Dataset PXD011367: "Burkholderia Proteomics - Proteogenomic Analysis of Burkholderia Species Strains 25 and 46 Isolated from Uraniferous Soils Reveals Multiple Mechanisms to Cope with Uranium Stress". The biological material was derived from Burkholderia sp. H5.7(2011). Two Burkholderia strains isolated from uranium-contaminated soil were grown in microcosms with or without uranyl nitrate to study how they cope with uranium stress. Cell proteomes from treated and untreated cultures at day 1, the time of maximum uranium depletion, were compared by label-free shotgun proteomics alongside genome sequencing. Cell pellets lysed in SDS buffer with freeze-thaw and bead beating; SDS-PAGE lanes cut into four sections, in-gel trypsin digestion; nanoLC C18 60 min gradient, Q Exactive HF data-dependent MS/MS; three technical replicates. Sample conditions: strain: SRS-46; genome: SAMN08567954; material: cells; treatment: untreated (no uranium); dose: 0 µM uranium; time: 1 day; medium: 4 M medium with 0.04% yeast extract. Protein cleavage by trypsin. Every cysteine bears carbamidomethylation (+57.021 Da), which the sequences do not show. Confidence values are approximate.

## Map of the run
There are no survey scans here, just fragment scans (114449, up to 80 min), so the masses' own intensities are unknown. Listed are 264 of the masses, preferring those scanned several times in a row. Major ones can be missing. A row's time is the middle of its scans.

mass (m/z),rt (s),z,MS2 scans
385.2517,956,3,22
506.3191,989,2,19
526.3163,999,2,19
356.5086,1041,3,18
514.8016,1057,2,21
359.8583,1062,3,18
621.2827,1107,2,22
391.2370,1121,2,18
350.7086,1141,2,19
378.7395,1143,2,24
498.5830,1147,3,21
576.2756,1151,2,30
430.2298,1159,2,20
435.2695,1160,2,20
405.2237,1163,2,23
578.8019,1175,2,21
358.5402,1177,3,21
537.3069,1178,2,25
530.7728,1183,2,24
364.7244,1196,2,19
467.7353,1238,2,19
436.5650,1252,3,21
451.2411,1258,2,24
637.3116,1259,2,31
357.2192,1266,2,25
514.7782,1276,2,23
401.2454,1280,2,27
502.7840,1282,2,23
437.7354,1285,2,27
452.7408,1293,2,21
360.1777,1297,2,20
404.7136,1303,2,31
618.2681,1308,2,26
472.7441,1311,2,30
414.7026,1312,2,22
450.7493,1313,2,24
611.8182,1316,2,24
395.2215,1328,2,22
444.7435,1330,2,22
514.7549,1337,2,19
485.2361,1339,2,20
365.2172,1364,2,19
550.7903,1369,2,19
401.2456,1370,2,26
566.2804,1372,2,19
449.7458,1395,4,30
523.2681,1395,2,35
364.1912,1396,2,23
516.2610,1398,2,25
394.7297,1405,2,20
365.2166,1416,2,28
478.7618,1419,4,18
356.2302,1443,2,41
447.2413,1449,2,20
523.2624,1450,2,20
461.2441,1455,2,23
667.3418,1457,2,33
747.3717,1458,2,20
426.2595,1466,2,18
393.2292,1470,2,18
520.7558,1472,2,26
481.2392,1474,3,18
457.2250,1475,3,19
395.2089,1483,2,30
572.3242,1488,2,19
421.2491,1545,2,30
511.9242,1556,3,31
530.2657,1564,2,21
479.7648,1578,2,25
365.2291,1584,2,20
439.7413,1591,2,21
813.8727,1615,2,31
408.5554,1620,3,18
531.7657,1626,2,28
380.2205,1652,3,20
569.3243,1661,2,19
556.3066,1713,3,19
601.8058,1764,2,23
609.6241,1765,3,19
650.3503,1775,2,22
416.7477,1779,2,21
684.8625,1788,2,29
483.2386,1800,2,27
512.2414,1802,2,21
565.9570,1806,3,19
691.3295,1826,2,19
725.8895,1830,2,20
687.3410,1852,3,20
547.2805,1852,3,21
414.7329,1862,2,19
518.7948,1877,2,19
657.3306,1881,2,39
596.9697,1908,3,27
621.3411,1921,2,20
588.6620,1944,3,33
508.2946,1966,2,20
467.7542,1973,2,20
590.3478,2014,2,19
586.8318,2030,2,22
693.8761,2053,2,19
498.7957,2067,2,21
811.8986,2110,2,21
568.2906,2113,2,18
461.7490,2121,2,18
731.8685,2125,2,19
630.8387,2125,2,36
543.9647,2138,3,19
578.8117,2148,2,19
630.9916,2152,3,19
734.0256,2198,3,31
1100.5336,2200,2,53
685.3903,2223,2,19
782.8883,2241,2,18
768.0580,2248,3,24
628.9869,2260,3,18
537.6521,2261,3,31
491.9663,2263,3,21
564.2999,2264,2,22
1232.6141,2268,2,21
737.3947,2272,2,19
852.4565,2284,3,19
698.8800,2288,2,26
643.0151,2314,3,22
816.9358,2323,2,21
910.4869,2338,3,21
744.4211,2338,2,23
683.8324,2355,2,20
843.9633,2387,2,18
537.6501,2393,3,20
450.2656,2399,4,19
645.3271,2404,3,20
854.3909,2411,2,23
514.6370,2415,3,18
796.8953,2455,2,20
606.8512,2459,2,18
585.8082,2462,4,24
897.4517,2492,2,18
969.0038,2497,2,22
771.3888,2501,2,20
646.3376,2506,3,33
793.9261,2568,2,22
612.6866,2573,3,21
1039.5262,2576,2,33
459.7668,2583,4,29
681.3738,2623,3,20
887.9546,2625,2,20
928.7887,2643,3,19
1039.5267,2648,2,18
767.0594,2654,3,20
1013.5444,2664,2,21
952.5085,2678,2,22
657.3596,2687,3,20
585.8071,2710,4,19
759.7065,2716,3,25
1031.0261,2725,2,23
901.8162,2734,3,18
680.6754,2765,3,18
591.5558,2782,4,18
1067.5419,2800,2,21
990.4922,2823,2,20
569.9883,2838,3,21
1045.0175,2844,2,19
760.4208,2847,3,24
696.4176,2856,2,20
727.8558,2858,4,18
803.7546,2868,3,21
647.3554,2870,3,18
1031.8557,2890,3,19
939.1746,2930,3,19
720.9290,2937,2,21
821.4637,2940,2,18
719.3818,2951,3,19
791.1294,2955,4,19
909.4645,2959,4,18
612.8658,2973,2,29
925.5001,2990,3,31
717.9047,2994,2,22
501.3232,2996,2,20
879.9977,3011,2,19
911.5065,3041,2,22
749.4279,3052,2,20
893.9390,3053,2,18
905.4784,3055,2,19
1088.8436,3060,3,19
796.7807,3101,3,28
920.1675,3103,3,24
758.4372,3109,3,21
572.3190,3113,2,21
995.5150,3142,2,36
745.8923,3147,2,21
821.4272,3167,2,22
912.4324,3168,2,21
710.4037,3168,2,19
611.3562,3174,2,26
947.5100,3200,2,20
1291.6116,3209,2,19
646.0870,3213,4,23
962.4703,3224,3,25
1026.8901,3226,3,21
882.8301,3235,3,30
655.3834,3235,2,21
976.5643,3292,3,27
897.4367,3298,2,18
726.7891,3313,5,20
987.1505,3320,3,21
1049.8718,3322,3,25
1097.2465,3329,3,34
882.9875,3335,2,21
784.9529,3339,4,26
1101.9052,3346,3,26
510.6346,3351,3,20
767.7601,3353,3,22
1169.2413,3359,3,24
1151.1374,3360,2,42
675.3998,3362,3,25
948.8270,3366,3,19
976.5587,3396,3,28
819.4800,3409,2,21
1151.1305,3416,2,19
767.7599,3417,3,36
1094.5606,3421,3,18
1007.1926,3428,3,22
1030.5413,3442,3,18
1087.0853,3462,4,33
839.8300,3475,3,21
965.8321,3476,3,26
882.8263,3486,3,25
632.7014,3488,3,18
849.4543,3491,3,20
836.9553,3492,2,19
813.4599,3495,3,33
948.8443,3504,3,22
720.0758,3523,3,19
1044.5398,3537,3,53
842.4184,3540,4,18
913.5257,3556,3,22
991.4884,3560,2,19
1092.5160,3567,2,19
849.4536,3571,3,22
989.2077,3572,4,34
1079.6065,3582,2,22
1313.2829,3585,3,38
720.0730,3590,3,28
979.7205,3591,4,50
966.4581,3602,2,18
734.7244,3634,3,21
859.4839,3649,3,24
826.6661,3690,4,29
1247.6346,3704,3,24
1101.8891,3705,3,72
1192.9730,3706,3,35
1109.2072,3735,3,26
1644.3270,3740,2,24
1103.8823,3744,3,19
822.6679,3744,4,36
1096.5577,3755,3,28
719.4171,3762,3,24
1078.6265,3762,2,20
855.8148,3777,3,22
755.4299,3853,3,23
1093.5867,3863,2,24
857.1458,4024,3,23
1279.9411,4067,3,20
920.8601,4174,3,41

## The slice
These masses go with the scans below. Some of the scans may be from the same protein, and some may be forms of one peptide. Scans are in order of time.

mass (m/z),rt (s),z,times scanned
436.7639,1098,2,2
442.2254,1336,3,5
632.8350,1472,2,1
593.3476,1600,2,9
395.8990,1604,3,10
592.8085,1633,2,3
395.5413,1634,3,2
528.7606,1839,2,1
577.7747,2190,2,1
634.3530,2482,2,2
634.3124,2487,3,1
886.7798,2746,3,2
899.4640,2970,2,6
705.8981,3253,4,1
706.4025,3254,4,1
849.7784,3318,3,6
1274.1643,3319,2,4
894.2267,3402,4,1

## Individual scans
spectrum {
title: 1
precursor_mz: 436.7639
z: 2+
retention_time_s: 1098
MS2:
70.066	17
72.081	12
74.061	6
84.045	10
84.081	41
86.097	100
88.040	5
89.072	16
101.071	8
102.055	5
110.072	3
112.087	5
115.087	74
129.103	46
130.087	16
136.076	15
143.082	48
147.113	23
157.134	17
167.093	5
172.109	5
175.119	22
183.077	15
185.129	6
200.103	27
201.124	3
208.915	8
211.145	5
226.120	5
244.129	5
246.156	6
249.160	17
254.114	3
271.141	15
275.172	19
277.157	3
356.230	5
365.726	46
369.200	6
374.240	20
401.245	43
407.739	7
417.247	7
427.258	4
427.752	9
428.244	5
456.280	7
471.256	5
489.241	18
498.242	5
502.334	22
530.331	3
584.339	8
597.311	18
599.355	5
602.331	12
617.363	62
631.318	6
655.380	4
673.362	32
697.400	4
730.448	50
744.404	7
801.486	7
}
Peak identities:
  86.097 imm. L/I
  115.087 a2+
  617.363 y6+
  730.448 y7+
  143.082 b2+
  129.103 y1-H2O+
  365.726 y7++
  401.245 y8++
  84.081 imm. K-NH3
  147.113 y1+
  502.334 y5+
  374.240 y4+
  275.172 y3+
  157.134 int AL-CO
  130.087 y1-NH3+
  72.081 imm. V
  456.280 int LDKV
  801.486 y8+
  185.129 int AL
  356.230 y4-H2O+
  599.355 y6-H2O+
  244.129 int DK
  88.040 imm. D
  655.380 b7+
  201.124 y2-NH3+
Assignment: AALDKVGAK (99%)
Protein: Probable sugar-binding periplasmic protein (DF015_12565, A0AB74D8F8, Burkholderia ubonensis)

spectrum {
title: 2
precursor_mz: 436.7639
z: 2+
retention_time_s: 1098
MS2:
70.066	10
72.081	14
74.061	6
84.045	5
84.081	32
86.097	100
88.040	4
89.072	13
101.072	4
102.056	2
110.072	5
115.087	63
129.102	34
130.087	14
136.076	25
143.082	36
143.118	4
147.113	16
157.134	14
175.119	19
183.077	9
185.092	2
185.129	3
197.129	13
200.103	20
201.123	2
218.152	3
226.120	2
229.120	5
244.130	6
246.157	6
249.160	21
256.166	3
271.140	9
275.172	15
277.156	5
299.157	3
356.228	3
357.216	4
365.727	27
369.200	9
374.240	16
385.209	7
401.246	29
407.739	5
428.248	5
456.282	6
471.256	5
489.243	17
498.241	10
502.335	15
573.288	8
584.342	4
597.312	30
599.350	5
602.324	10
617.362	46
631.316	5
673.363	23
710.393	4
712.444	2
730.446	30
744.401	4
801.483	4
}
The same precursor as scan 1 and at about the same time. Recurring here: scan 1's y3+, y4+, y5+, y6+, y7+, y7++, y8+ and y8++.
Peak identities:
  86.097 imm. L/I
  115.087 a2+
  617.362 y6+
  143.082 b2+
  129.102 y1-H2O+
  84.081 imm. K-NH3
  730.446 y7+
  401.246 y8++
  365.727 y7++
  374.240 y4+
  147.113 y1+
  502.335 y5+
  275.172 y3+
  157.134 int AL-CO
  130.087 y1-NH3+
  72.081 imm. V
  456.282 int LDKV
  244.130 int DK
  428.248 prec-NH3++
  599.350 y6-H2O+
  229.120 int LD
  801.483 y8+
  357.216 y4-NH3+
  88.040 imm. D
  185.129 int AL
  218.152 y2+
  256.166 b3+
  356.228 y4-H2O+
  201.123 y2-NH3+
Assignment: AALDKVGAK (99%)
Protein: Probable sugar-binding periplasmic protein (DF015_12565, A0AB74D8F8, Burkholderia ubonensis)

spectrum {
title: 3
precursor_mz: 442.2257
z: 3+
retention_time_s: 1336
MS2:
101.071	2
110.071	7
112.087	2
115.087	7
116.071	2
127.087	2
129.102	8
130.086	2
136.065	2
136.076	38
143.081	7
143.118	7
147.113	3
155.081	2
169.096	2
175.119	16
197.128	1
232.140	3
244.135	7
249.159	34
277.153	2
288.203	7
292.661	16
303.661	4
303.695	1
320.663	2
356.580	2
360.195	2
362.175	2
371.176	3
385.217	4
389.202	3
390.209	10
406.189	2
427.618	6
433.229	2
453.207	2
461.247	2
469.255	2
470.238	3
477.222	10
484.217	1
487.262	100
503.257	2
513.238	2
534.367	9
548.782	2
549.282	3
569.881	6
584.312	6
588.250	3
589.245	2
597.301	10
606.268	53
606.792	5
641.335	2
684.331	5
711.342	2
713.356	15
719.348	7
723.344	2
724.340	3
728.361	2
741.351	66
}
Peak identities:
  487.262 y5+
  741.351 b7+
  292.661 y6++
  175.119 y1+
  713.356 a7+
  390.209 y4+
  597.301 b5+
  244.135 y5++
  584.312 y6+
  684.331 b6+
  385.217 b3+
  232.140 y2+
  470.238 y5-NH3+
  371.176 b7++
  549.282 y11++ M+1
  711.342 y8-NH3+
  641.335 y7+
  155.081 int GP
  469.255 y5-H2O+
  362.175 b7-H2O++
  723.344 b7-H2O+
  548.782 y11++
  112.087 imm. R-NH3
  728.361 y8+
  127.087 int GP-CO
  484.217 int DRPD
Assignment: IDRPDSGPPGTGR (99%)
Protein: VOC family virulence protein (C5615_00155, A0A2S8J4Z5, Burkholderia cepacia)

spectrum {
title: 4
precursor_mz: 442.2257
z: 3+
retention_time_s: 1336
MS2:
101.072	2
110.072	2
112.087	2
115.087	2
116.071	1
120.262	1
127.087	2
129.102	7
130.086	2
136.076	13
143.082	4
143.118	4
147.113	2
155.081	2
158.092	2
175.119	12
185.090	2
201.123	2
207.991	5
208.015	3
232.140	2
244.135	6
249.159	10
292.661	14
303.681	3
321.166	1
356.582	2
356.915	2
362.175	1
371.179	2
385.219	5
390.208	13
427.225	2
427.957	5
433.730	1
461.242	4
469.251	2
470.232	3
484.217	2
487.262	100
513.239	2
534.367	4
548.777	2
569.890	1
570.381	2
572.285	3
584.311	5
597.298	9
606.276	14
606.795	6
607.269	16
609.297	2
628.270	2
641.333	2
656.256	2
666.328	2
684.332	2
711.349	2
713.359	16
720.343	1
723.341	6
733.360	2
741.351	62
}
The same precursor as scan 3 and at about the same time. Recurring here: scan 3's y2+, y4+, y5+, y5++, y6+, y6++, y7+ and y11++.
Peak identities:
  487.262 y5+
  741.351 b7+
  713.359 a7+
  292.661 y6++
  390.208 y4+
  175.119 y1+
  597.298 b5+
  244.135 y5++
  723.341 b7-H2O+
  385.219 b3+
  584.311 y6+
  470.232 y5-NH3+
  112.087 imm. R-NH3
  127.087 int GP-CO
  155.081 int GP
  684.332 b6+
  371.179 b7++
  232.140 y2+
  641.333 y7+
  469.251 y5-H2O+
  548.777 y11++
  158.092 y1-NH3+
  201.123 a2+
  484.217 int DRPD
  362.175 b7-H2O++
Assignment: IDRPDSGPPGTGR (99%)
Protein: VOC family virulence protein (C5615_00155, A0A2S8J4Z5, Burkholderia cepacia)

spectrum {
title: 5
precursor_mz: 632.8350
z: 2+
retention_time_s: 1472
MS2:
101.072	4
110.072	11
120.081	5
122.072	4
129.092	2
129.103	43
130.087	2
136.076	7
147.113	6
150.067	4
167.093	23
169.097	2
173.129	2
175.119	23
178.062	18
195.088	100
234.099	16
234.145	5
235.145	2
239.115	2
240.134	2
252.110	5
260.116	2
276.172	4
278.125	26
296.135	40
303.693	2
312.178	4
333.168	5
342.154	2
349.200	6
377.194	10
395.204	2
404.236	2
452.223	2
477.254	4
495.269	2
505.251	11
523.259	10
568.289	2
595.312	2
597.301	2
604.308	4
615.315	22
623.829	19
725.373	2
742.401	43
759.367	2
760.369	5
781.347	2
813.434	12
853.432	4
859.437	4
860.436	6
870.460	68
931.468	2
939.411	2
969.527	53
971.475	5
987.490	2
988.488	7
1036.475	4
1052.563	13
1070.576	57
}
Peak identities:
  195.088 b2+
  870.460 y8+
  1070.576 y10+
  969.527 y9+
  742.401 y6+
  296.135 b3+
  278.125 b3-H2O+
  175.119 y1+
  167.093 a2+
  623.829 prec-H2O++
  1052.563 y10-H2O+
  813.434 y7+
  505.251 b6-H2O+
  110.072 imm. H
  377.194 b4-H2O+
  523.259 b6+
  120.081 imm. F
  853.432 y8-NH3+
  312.178 y2+
  725.373 y6-NH3+
  495.269 a6+
  595.312 y11-H2O++
  395.204 b4+
  568.289 int PFSVH
  452.223 b5+
  169.097 int AP
  239.115 int HT
Assignment: GHTVGAPFSVHR (99%)
Protein: Probable sugar-binding periplasmic protein (DF015_12565, A0AB74D8F8, Burkholderia ubonensis)

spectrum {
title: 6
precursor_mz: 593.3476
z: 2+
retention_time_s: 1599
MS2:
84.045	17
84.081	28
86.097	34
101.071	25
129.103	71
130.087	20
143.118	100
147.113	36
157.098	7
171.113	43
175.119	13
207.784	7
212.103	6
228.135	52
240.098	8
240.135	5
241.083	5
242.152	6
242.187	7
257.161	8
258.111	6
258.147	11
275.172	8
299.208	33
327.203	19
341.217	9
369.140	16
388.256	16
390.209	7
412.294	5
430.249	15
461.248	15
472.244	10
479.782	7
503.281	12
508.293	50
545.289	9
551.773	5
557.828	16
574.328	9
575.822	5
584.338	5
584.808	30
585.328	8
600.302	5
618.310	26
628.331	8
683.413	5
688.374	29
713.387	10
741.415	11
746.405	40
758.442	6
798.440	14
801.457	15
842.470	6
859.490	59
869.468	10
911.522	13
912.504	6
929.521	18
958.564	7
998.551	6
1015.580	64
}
Peak identities:
  143.118 a2+
  129.103 y1-H2O+
  1015.580 y9+
  859.490 y7+
  228.135 b3+
  508.293 y9++
  171.113 b2+
  746.405 y6+
  147.113 y1+
  86.097 imm. L/I
  299.208 a4+
  84.081 imm. K-NH3
  618.310 y5+
  101.071 imm. Q
  130.087 y1-NH3+
  327.203 b4+
  84.045 imm. Q-NH3
  388.256 y3+
  557.828 y10++
  430.249 y7++
  798.440 b8+
  911.522 b9+
  503.281 y4+
  258.147 y2-NH3+
  472.244 int LKDD
  257.161 y2-H2O+
  275.172 y2+
  958.564 y8+
  479.782 y8++
  242.187 int LK
  157.098 int VG
  842.470 y7-NH3+
  998.551 y9-NH3+
  242.152 int LQ
  584.338 prec-H2O++
  600.302 y5-H2O+
  683.413 b7+
Assignment: AVGVLKDDLQK (99%)
Protein: Probable sugar-binding periplasmic protein (DF015_12565, A0AB74D8F8, Burkholderia ubonensis)

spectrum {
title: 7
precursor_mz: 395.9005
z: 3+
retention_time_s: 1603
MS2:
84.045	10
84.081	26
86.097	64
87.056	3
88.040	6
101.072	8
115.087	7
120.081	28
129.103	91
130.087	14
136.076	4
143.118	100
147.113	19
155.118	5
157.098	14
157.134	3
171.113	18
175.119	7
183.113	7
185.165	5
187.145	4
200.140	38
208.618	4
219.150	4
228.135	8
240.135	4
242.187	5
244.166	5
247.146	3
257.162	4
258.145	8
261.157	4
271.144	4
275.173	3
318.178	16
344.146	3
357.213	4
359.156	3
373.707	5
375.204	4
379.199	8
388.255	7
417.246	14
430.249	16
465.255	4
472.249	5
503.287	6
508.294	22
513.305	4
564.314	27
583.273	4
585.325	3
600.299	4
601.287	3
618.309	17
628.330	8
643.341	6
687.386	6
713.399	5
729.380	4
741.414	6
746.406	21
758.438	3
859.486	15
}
The same neutral mass as scan 6, in a different charge state and at about the same time. Shared peaks include that scan's y2+, y3+, y4+, y5+, y6+, y7+, y7++ and y9++.
Peak identities:
  143.118 a2+
  129.103 y1-H2O+
  86.097 imm. L/I
  200.140 a3+
  84.081 imm. K-NH3
  508.294 y9++
  746.406 y6+
  147.113 y1+
  171.113 b2+
  618.309 y5+
  430.249 y7++
  859.486 y7+
  130.087 y1-NH3+
  157.098 int VG
  84.045 imm. Q-NH3
  101.072 imm. Q
  228.135 b3+
  258.145 y2-NH3+
  388.255 y3+
  88.040 imm. D
  503.287 y4+
  242.187 int LK
  373.707 y6++
  257.162 y2-H2O+
  357.213 int LKD
  729.380 y6-NH3+
  600.299 y5-H2O+
  601.287 y5-NH3+
  359.156 int KDD
  344.146 int DDL
  275.173 y2+
Assignment: AVGVLKDDLQK (99%)
Protein: Probable sugar-binding periplasmic protein (DF015_12565, A0AB74D8F8, Burkholderia ubonensis)

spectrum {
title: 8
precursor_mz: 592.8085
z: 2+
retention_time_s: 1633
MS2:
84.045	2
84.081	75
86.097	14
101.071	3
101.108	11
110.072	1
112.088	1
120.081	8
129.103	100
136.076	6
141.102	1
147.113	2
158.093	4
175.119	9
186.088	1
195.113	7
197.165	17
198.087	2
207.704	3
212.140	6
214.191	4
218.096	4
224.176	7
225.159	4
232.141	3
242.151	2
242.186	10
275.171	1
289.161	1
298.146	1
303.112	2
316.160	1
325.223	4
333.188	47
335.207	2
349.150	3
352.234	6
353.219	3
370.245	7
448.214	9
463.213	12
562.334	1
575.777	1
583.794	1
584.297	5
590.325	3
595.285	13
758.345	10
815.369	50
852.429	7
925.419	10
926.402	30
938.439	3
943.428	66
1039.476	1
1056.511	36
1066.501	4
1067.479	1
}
Peak identities:
  84.081 imm. K-NH3
  943.428 y8+
  815.369 y7+
  333.188 y3+
  1056.511 y9+
  926.402 y8-NH3+
  86.097 imm. L/I
  595.285 y5+
  463.213 y8-H2O++
  101.108 a1+
  758.345 y6+
  242.186 b2+
  925.419 y8-H2O+
  175.119 y1+
  448.214 y4+
  120.081 imm. F
  224.176 b2-H2O+
  852.429 b7+
  370.245 b3+
  352.234 b3-H2O+
  136.076 imm. Y
  584.297 prec-NH3++
  225.159 b2-NH3+
  158.093 y1-NH3+
  214.191 a2+
  590.325 b5+
  232.141 y2+
  349.150 int QGY
  101.071 imm. Q
  353.219 b3-NH3+
  242.151 int IQ
  84.045 imm. Q-NH3
  562.334 a5+
  186.088 int QG
  316.160 y3-NH3+
  298.146 y5++
  112.088 imm. R-NH3
  1039.476 y9-NH3+
Assignment: KIQGYFDTGR (99%)
Protein: a variant or close relative of Probable sugar-binding periplasmic protein (DF015_12565, A0AB74D8F8, Burkholderia ubonensis)

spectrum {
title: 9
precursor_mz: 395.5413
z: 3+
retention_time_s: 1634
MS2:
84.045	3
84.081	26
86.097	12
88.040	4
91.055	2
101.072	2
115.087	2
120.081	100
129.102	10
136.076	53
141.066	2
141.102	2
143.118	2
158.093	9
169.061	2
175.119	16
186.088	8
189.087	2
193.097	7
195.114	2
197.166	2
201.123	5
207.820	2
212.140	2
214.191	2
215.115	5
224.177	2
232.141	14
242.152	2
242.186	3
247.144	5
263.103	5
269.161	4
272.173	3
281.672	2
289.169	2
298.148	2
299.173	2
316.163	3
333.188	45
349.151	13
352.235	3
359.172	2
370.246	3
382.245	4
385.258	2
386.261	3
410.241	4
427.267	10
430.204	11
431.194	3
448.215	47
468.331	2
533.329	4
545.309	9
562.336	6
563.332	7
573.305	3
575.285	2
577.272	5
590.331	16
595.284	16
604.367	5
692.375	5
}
The same neutral mass as scan 8, at another charge and at about the same time. Recurring here: scan 8's b3+, b5+, y1+, y2+, y3+, y4+, y5+ and y5++.
Peak identities:
  120.081 imm. F
  136.076 imm. Y
  448.215 y4+
  333.188 y3+
  84.081 imm. K-NH3
  175.119 y1+
  590.331 b5+
  595.284 y5+
  232.141 y2+
  349.151 int QGY
  86.097 imm. L/I
  430.204 y4-H2O+
  427.267 b4+
  158.093 y1-NH3+
  186.088 int QG
  562.336 a5+
  577.272 y5-H2O+
  215.115 y2-NH3+
  263.103 int FD
  88.040 imm. D
  410.241 b4-NH3+
  573.305 b5-NH3+
  370.246 b3+
  316.163 y3-NH3+
  84.045 imm. Q-NH3
  242.186 b2+
  352.235 b3-H2O+
  299.173 int IQG
  101.072 imm. Q
  224.177 b2-H2O+
  298.148 y5++
  242.152 int IQ
  214.191 a2+
Assignment: KIQGYFDTGR (99%)
Protein: a variant or close relative of Probable sugar-binding periplasmic protein (DF015_12565, A0AB74D8F8, Burkholderia ubonensis)

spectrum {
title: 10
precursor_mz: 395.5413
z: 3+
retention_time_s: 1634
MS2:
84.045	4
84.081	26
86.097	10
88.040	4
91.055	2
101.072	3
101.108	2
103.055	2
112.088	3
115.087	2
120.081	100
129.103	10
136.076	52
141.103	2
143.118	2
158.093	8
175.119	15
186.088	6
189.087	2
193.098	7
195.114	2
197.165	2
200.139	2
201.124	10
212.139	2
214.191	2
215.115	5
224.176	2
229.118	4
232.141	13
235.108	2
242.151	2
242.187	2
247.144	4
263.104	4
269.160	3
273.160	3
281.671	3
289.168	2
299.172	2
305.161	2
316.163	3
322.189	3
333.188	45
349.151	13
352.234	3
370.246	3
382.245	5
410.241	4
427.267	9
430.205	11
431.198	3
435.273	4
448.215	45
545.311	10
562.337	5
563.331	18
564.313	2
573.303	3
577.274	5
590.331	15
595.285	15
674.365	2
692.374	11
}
The same precursor as scan 9 and at about the same time. Shared peaks include scan 9's b3+, b4+, b5+, y1+, y2+, y3+, y4+ and y5+.
Peak identities:
  120.081 imm. F
  136.076 imm. Y
  448.215 y4+
  333.188 y3+
  84.081 imm. K-NH3
  590.331 b5+
  175.119 y1+
  595.285 y5+
  349.151 int QGY
  232.141 y2+
  430.205 y4-H2O+
  86.097 imm. L/I
  427.267 b4+
  158.093 y1-NH3+
  186.088 int QG
  577.274 y5-H2O+
  562.337 a5+
  215.115 y2-NH3+
  88.040 imm. D
  263.104 int FD
  84.045 imm. Q-NH3
  410.241 b4-NH3+
  101.072 imm. Q
  370.246 b3+
  316.163 y3-NH3+
  573.303 b5-NH3+
  352.234 b3-H2O+
  112.088 imm. R-NH3
  242.187 b2+
  242.151 int IQ
  299.172 int IQG
  224.176 b2-H2O+
  235.108 int FD-CO
  101.108 a1+
  214.191 a2+
Assignment: KIQGYFDTGR (99%)
Protein: a variant or close relative of Probable sugar-binding periplasmic protein (DF015_12565, A0AB74D8F8, Burkholderia ubonensis)

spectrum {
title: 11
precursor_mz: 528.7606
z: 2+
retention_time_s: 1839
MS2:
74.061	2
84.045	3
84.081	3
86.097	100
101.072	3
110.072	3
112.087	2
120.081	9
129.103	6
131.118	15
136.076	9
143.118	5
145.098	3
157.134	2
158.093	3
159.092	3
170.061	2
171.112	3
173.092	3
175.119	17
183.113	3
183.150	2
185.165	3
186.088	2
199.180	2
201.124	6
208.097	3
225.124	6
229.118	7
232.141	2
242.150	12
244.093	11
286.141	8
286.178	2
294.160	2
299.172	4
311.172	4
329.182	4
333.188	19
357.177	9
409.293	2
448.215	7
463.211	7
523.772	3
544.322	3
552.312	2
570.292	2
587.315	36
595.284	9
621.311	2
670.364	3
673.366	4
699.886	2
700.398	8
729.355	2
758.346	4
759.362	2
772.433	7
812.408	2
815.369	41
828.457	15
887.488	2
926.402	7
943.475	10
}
Against scan 9, the neutral mass is about 128.10 Da lighter. Shared peaks include that scan's y1+, y2+, y3+, y4+ and y5+. Shifted by that mass: scan 9's b3+ to 242.150 (b2+ here), b4+ to 299.172 (b3+ here).
Peak identities:
  86.097 imm. L/I
  815.369 y7+
  333.188 y3+
  175.119 y1+
  242.150 b2+
  595.284 y5+
  136.076 imm. Y
  120.081 imm. F
  463.211 y8-H2O++
  448.215 y4+
  926.402 y8-NH3+
  225.124 b2-NH3+
  758.346 y6+
  299.172 b3+
  158.093 y1-NH3+
  84.045 imm. Q-NH3
  101.072 imm. Q
  232.141 y2+
  74.061 imm. T
  112.087 imm. R-NH3
  186.088 int QG
Assignment: IQGYFDTGR (99%)
Protein: a variant or close relative of Probable sugar-binding periplasmic protein (DF015_12565, A0AB74D8F8, Burkholderia ubonensis)
Probable co-eluting peptide: TAIVEGLAQR, 2+, precursor 529.30. Ions: b2+ 173.092, b3+ 286.178, y5+ 544.322, y6+ 673.366, y7+ 772.433

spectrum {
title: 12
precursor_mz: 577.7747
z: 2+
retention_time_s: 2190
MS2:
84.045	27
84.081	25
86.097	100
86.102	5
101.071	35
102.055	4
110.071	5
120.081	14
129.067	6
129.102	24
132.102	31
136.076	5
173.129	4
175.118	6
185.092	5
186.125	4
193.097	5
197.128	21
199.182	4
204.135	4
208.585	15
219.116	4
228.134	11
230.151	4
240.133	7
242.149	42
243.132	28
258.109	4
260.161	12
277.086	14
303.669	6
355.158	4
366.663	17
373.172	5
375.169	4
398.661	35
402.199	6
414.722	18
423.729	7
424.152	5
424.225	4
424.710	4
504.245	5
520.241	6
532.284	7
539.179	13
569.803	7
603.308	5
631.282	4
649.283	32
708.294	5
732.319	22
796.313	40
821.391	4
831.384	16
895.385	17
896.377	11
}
Peak identities:
  86.097 imm. L/I
  242.149 y2-H2O+
  796.313 b6+
  398.661 b6++
  101.071 imm. Q
  649.283 b5+
  132.102 y1+
  243.132 y2-NH3+
  84.045 imm. E-H2O
  84.081 imm. K-NH3
  732.319 b6-CH4SO+
  895.385 b7+
  831.384 b7-CH4SO+
  277.086 int EM[Oxidation]
  120.081 imm. F
  539.179 int DFEM[Oxidation]
  260.161 y2+
  228.134 int VQ
  240.133 b2-H2O+
  520.241 b4+
  373.172 b3+
  424.152 int FEM[Oxidation]
  102.055 imm. E
  375.169 int M[Oxidation]VQ
  355.158 b3-H2O+
  230.151 a2+
Assignment: KEDFEM[Oxidation]VQI (99%)
Protein: Rubredoxin (rubA, A0A081VBU2, Burkholderia cepacia)

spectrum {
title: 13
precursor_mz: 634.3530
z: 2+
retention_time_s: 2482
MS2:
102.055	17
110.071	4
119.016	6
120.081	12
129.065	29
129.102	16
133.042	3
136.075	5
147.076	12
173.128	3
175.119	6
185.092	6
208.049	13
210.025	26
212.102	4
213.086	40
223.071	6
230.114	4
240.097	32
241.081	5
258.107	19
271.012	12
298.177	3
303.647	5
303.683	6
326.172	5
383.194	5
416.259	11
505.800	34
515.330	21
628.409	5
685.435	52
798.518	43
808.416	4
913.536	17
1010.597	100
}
Peak identities:
  1010.597 y9+
  685.435 y6+
  798.518 y7+
  213.086 int PD
  505.800 y9++
  240.097 b2-H2O+
  515.330 y4+
  258.107 b2+
  913.536 y8+
  102.055 a1+
  416.259 y3+
  175.119 y1+
  185.092 int PD-CO
  241.081 b2-NH3+
  383.194 int PDLG
  326.172 int PDL
  628.409 y5+
  230.114 a2+
Assignment: EQPDLGLVQLR (99%)
Protein: VOC family virulence protein (C5615_00155, A0A2S8J4Z5, Burkholderia cepacia)

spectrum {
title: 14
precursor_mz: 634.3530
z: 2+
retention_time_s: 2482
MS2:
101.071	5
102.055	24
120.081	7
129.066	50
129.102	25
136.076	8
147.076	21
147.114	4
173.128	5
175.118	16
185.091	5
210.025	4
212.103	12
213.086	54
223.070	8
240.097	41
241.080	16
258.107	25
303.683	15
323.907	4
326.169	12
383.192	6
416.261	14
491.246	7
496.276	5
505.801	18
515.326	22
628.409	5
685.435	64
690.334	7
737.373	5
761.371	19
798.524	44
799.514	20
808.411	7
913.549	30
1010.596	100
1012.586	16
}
The same precursor as scan 13 and at about the same time. Recurring here: scan 13's y3+, y4+, y5+, y6+, y7+, y8+, y9+ and y9++.
Peak identities:
  1010.596 y9+
  685.435 y6+
  213.086 int PD
  798.524 y7+
  240.097 b2-H2O+
  913.549 y8+
  258.107 b2+
  102.055 a1+
  515.326 y4+
  505.801 y9++
  175.118 y1+
  241.080 b2-NH3+
  416.261 y3+
  326.169 int PDL
  383.192 int PDLG
  101.071 imm. Q
  496.276 int PDLGL
  628.409 y5+
  185.091 int PD-CO
Assignment: EQPDLGLVQLR (99%)
Protein: VOC family virulence protein (C5615_00155, A0A2S8J4Z5, Burkholderia cepacia)

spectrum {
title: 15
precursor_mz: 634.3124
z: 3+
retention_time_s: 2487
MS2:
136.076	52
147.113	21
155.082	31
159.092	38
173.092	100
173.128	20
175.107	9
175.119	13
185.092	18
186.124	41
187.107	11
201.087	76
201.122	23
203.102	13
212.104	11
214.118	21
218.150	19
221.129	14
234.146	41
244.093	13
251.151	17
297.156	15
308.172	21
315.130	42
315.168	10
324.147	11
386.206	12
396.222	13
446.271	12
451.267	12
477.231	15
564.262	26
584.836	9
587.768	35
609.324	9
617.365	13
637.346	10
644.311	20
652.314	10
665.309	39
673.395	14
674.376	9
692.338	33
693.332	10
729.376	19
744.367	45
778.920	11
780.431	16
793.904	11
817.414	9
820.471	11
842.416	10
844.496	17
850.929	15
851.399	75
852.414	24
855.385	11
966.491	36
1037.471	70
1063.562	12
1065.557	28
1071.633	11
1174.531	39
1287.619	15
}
Peak identities:
  173.092 a2+
  201.087 b2+
  851.399 y8+
  1037.471 y9+
  744.367 y13++
  315.130 b3+
  186.124 int NV-CO
  234.146 y2+
  1174.531 y10+
  665.309 y7+
  159.092 imm. W
  587.768 y10++
  564.262 y6+
  147.113 y1+
  214.118 int NV
  644.311 y11++
  251.151 int LH
  1287.619 y11+
  297.156 int NVT-H2O
  850.929 y15++
  477.231 y5+
  244.093 int EN
  451.267 int TVLH
  324.147 int HW
  793.904 y14++
  842.416 y15-NH3++
  315.168 int NVT
Assignment: AENVTVLHWWTSGGESK (99%)
Protein: Probable sugar-binding periplasmic protein (DF015_12565, A0AB74D8F8, Burkholderia ubonensis)

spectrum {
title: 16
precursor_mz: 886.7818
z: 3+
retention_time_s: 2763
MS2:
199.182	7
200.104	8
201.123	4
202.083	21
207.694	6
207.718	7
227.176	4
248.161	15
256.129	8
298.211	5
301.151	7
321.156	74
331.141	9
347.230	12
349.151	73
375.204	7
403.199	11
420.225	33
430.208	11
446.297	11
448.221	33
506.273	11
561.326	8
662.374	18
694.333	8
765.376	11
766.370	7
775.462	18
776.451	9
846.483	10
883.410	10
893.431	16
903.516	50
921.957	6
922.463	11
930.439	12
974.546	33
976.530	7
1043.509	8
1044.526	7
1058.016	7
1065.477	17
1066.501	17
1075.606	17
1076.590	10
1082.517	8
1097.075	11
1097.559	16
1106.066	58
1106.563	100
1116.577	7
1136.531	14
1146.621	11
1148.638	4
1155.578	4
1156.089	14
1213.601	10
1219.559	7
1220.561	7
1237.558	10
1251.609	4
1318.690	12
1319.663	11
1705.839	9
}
Peak identities:
  1106.563 y23++ M+1
  321.156 a4+
  349.151 b4+
  1106.066 y23++
  903.516 y9+
  974.546 y10+
  448.221 b5+
  420.225 a5+
  202.083 b3+
  662.374 y6+
  775.462 y7+
  1075.606 y11+
  1097.559 y23-NH3++
  248.161 y2+
  347.230 y3+
  1318.690 y14+
  922.463 y19++ M+1
  446.297 y4+
  506.273 int PSLAH
  430.208 b5-H2O+
  331.141 b4-H2O+
  1705.839 y18+
  561.326 y5+
  200.104 int AQ
  301.151 int ATAG
  921.957 y19++
  201.123 int SL
Assignment: SGGFVPSLAHGMAQGDATAGAITDVVTK (99%)
Protein: Probable sugar-binding periplasmic protein (DF015_12565, A0AB74D8F8, Burkholderia ubonensis)

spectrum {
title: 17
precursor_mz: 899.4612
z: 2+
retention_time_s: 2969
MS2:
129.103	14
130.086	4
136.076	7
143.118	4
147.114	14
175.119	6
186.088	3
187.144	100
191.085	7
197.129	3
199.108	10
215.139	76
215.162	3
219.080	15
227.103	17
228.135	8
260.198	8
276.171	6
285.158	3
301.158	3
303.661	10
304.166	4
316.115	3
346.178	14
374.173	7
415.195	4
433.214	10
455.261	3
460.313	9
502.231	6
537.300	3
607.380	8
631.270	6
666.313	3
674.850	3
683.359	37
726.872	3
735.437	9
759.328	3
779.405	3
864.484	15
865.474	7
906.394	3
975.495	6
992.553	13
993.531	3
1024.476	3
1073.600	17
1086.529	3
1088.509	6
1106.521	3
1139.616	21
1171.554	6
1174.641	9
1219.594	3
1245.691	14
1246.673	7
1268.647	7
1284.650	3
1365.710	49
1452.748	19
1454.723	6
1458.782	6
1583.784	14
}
Peak identities:
  187.144 a2+
  215.139 b2+
  1139.616 y9+
  1452.748 y12+
  864.484 y7+
  346.178 b3+
  129.103 y1-H2O+
  1583.784 y13+
  147.114 y1+
  992.553 y8+
  199.108 int TP
  735.437 y6+
  460.313 y4+
  607.380 y5+
  260.198 y2+
  130.086 y1-NH3+
  726.872 y12++
  197.129 b2-H2O+
Assignment: TIMTPDFQEQFSLLK (99%)
Protein: Probable sugar-binding periplasmic protein (DF015_12565, A0AB74D8F8, Burkholderia ubonensis)

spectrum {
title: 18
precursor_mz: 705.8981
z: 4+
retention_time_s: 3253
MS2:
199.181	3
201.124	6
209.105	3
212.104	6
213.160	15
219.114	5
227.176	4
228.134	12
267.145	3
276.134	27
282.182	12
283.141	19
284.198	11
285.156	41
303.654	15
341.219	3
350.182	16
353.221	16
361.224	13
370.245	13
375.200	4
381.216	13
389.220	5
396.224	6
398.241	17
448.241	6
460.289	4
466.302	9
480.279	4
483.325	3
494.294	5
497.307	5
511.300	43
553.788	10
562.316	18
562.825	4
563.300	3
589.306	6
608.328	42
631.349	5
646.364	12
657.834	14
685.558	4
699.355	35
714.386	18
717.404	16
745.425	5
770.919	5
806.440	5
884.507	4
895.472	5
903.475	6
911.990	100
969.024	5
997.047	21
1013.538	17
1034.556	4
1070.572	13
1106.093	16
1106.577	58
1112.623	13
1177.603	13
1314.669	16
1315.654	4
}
Peak identities:
  911.990 y18++
  1106.577 y11+
  608.328 y18+++
  285.156 b3+
  699.355 y7+
  276.134 int AFG
  997.047 y20++
  283.141 int PNA
  714.386 y14++
  398.241 b4+
  1314.669 y13+
  1106.093 y22++
  350.182 y7++
  213.160 int LV
  657.834 y13++
  370.245 a4+
  381.216 b4-NH3+
  1177.603 y12+
  1070.572 y21++
  646.364 int PNALLH
  228.134 b2+
  284.198 int GLL
  553.788 y11++
  448.241 y9++
  903.475 y18-NH3++
  396.224 int LPNA
  589.306 y12++
  212.104 int PN
  219.114 int AF
  895.472 y9+
  494.294 b5-NH3+
  806.440 y16++
  389.220 int AFGL
  770.919 y15++
  227.176 int LL
  375.200 int VAFG
  199.181 int LL-CO
  267.145 b3-H2O+
  209.105 int HA
Assignment: LNGLLVAFGLPNALLHAPNPVHSASAAR (98%)
Protein: Deacylase (C5615_21620, A0A2S8IM00, Burkholderia cepacia)

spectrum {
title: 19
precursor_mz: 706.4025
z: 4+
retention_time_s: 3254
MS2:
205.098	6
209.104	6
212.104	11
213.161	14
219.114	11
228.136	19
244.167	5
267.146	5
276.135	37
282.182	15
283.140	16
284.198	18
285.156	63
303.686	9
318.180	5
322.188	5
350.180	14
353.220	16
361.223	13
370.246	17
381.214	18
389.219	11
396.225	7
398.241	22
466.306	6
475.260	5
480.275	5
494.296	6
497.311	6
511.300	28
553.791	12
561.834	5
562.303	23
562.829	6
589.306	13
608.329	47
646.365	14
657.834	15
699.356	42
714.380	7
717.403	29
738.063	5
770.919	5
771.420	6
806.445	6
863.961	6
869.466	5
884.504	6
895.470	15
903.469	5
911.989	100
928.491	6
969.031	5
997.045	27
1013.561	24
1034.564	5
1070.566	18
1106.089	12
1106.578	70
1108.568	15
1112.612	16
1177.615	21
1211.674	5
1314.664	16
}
Peak identities:
  911.989 y18++
  1106.578 y11+
  285.156 b3+
  608.329 y18+++
  699.356 y7+
  276.135 int AFG
  997.045 y20++
  562.303 y6+
  398.241 b4+
  1177.615 y12+
  228.136 b2+
  284.198 int GLL
  381.214 b4-NH3+
  1070.566 y21++
  370.246 a4+
  283.140 int PNA
  1314.664 y13+
  657.834 y13++
  895.470 y9+
  213.161 int LV
  350.180 y7++
  646.365 int PNALLH
  589.306 y12++
  553.791 y11++
  1106.089 y22++
  212.104 int PN
  219.114 int AF
  389.219 int AFGL
  396.225 int LPNA
  714.380 y14++
  806.445 y16++
  771.420 y15++ M+1
  209.104 int HA
  205.098 int FG
  494.296 b5-NH3+
  322.188 int LHA
  267.146 b3-H2O+
  770.919 y15++
  475.260 y5+
  318.180 int VAF
  903.469 y18-NH3++
Assignment: LNGLLVAFGLPNALLHAPNPVHSASAAR via the M+2 peak (99%)
Protein: Deacylase (C5615_21620, A0A2S8IM00, Burkholderia cepacia)

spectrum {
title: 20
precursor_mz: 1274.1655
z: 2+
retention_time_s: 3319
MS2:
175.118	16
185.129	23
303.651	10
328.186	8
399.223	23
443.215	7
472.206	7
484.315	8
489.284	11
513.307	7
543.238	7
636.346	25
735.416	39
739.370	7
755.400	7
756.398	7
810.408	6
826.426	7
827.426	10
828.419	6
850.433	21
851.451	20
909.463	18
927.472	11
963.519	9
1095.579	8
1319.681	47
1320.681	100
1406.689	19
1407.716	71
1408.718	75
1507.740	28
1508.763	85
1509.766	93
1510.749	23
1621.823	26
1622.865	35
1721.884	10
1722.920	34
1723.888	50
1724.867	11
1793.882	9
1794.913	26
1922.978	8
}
Peak identities:
  1319.681 y11+
  735.416 y6+
  1507.740 y13+
  1794.913 b17-H2O+
  636.346 y5+
  185.129 b2+
  399.223 b4+
  850.433 y7+
  1406.689 y12+
  909.463 b9-H2O+
  175.118 y1+
  927.472 b9+
  489.284 y4+
  1721.884 y15+
  963.519 y8+
  328.186 int LVD
  826.426 b8+
  755.400 b7+
  443.215 int VDLD
Assignment: ALVDLDQATLTSPQMLDVFNTVR (99%)
Protein: Probable sugar-binding periplasmic protein (DF015_12565, A0AB74D8F8, Burkholderia ubonensis)

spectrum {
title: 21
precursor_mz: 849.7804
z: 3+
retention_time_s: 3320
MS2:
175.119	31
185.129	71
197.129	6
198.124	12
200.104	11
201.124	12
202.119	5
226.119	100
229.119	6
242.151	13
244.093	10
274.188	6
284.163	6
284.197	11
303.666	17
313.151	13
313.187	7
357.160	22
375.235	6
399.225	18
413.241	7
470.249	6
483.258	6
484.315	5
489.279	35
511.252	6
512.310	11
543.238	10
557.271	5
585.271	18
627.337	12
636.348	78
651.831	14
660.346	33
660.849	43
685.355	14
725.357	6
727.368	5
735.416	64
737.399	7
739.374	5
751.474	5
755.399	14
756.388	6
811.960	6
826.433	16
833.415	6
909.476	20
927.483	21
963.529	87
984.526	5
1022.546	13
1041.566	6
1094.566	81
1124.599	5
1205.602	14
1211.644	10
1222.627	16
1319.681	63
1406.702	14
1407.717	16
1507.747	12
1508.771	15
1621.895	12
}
Same neutral mass as scan 20, in a different charge state and at about the same time. Recurring here: scan 20's y1+, y4+, y5+, y6+, y8+, y11+, y12+ and y13+.
Peak identities:
  226.119 int PQ
  963.529 y8+
  1094.566 y9+
  636.348 y5+
  185.129 b2+
  735.416 y6+
  1319.681 y11+
  660.849 y11++ M+1
  489.279 y4+
  660.346 y11++
  175.119 y1+
  357.160 int PQM
  927.483 b9+
  909.476 b9-H2O+
  399.225 b4+
  585.271 int PQMLD
  1222.627 y10+
  826.433 b8+
  1407.717 y12+ M+1
  1406.702 y12+
  651.831 y11-NH3++
  1205.602 y10-NH3+
  755.399 b7+
  1022.546 b10-H2O+
  313.151 int SPQ
  198.124 int PQ-CO
  627.337 b6+
  1507.747 y13+
  201.124 int TV
  284.197 b3+
  512.310 b5+
  200.104 int QA
  244.093 int DQ
  375.235 y3+
  229.119 int DL
  274.188 y2+
  833.415 y7-NH3+
  484.315 a5+
Assignment: ALVDLDQATLTSPQMLDVFNTVR (99%)
Protein: Probable sugar-binding periplasmic protein (DF015_12565, A0AB74D8F8, Burkholderia ubonensis)

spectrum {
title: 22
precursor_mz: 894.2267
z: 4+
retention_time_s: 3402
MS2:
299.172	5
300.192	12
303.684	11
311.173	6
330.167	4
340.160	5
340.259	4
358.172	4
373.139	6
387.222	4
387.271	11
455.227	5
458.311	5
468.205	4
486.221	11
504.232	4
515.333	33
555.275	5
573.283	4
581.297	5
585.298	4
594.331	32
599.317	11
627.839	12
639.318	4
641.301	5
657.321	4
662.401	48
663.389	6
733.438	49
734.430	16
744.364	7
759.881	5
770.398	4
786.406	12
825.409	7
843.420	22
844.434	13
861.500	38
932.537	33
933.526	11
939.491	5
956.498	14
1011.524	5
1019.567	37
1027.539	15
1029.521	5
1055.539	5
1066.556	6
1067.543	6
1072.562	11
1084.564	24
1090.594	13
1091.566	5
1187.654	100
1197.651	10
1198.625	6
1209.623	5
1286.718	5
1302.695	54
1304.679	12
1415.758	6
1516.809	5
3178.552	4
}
Peak identities: nothing assigned
Assignment: no reliable match

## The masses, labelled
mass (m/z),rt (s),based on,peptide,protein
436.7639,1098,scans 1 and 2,AALDKVGAK,Probable sugar-binding periplasmic protein (A0AB74D8F8)
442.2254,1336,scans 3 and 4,IDRPDSGPPGTGR,VOC family virulence protein (A0A2S8J4Z5)
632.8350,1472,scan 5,GHTVGAPFSVHR,Probable sugar-binding periplasmic protein (A0AB74D8F8)
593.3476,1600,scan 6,AVGVLKDDLQK,Probable sugar-binding periplasmic protein (A0AB74D8F8)
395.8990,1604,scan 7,AVGVLKDDLQK,Probable sugar-binding periplasmic protein (A0AB74D8F8)
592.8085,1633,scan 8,KIQGYFDTGR,a variant or close relative of Probable sugar-binding periplasmic protein (A0AB74D8F8)
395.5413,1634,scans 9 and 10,KIQGYFDTGR,a variant or close relative of Probable sugar-binding periplasmic protein (A0AB74D8F8)
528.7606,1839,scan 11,IQGYFDTGR,a variant or close relative of Probable sugar-binding periplasmic protein (A0AB74D8F8)
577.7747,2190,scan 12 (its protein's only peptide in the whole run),KEDFEM[Oxidation]VQI,rubA (rests on one peptide)
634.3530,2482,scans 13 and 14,EQPDLGLVQLR,VOC family virulence protein (A0A2S8J4Z5)
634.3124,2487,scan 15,AENVTVLHWWTSGGESK,Probable sugar-binding periplasmic protein (A0AB74D8F8)
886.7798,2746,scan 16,SGGFVPSLAHGMAQGDATAGAITDVVTK,Probable sugar-binding periplasmic protein (A0AB74D8F8)
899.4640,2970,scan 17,TIMTPDFQEQFSLLK,Probable sugar-binding periplasmic protein (A0AB74D8F8)
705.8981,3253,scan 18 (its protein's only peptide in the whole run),LNGLLVAFGLPNALLHAPNPVHSASAAR,Deacylase (A0A2S8IM00) (rests on one peptide)
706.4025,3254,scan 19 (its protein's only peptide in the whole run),LNGLLVAFGLPNALLHAPNPVHSASAAR via the M+2 peak,Deacylase (A0A2S8IM00) (rests on one peptide)
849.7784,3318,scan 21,ALVDLDQATLTSPQMLDVFNTVR,Probable sugar-binding periplasmic protein (A0AB74D8F8)
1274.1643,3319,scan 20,ALVDLDQATLTSPQMLDVFNTVR,Probable sugar-binding periplasmic protein (A0AB74D8F8)
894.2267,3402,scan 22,no label,-

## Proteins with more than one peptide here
- Scans 1, 2, 5, 6, 7, 8, 9, 10, 11, 15, 16, 17, 20 and 21: 9 peptides of Probable sugar-binding periplasmic protein (DF015_12565, A0AB74D8F8, Burkholderia ubonensis) or of its close relatives.
- Scans 3, 4, 13 and 14: 2 peptides of VOC family virulence protein (C5615_00155, A0A2S8J4Z5, Burkholderia cepacia). These scans cover residues 36-46 and 61-73 of its 137 residues.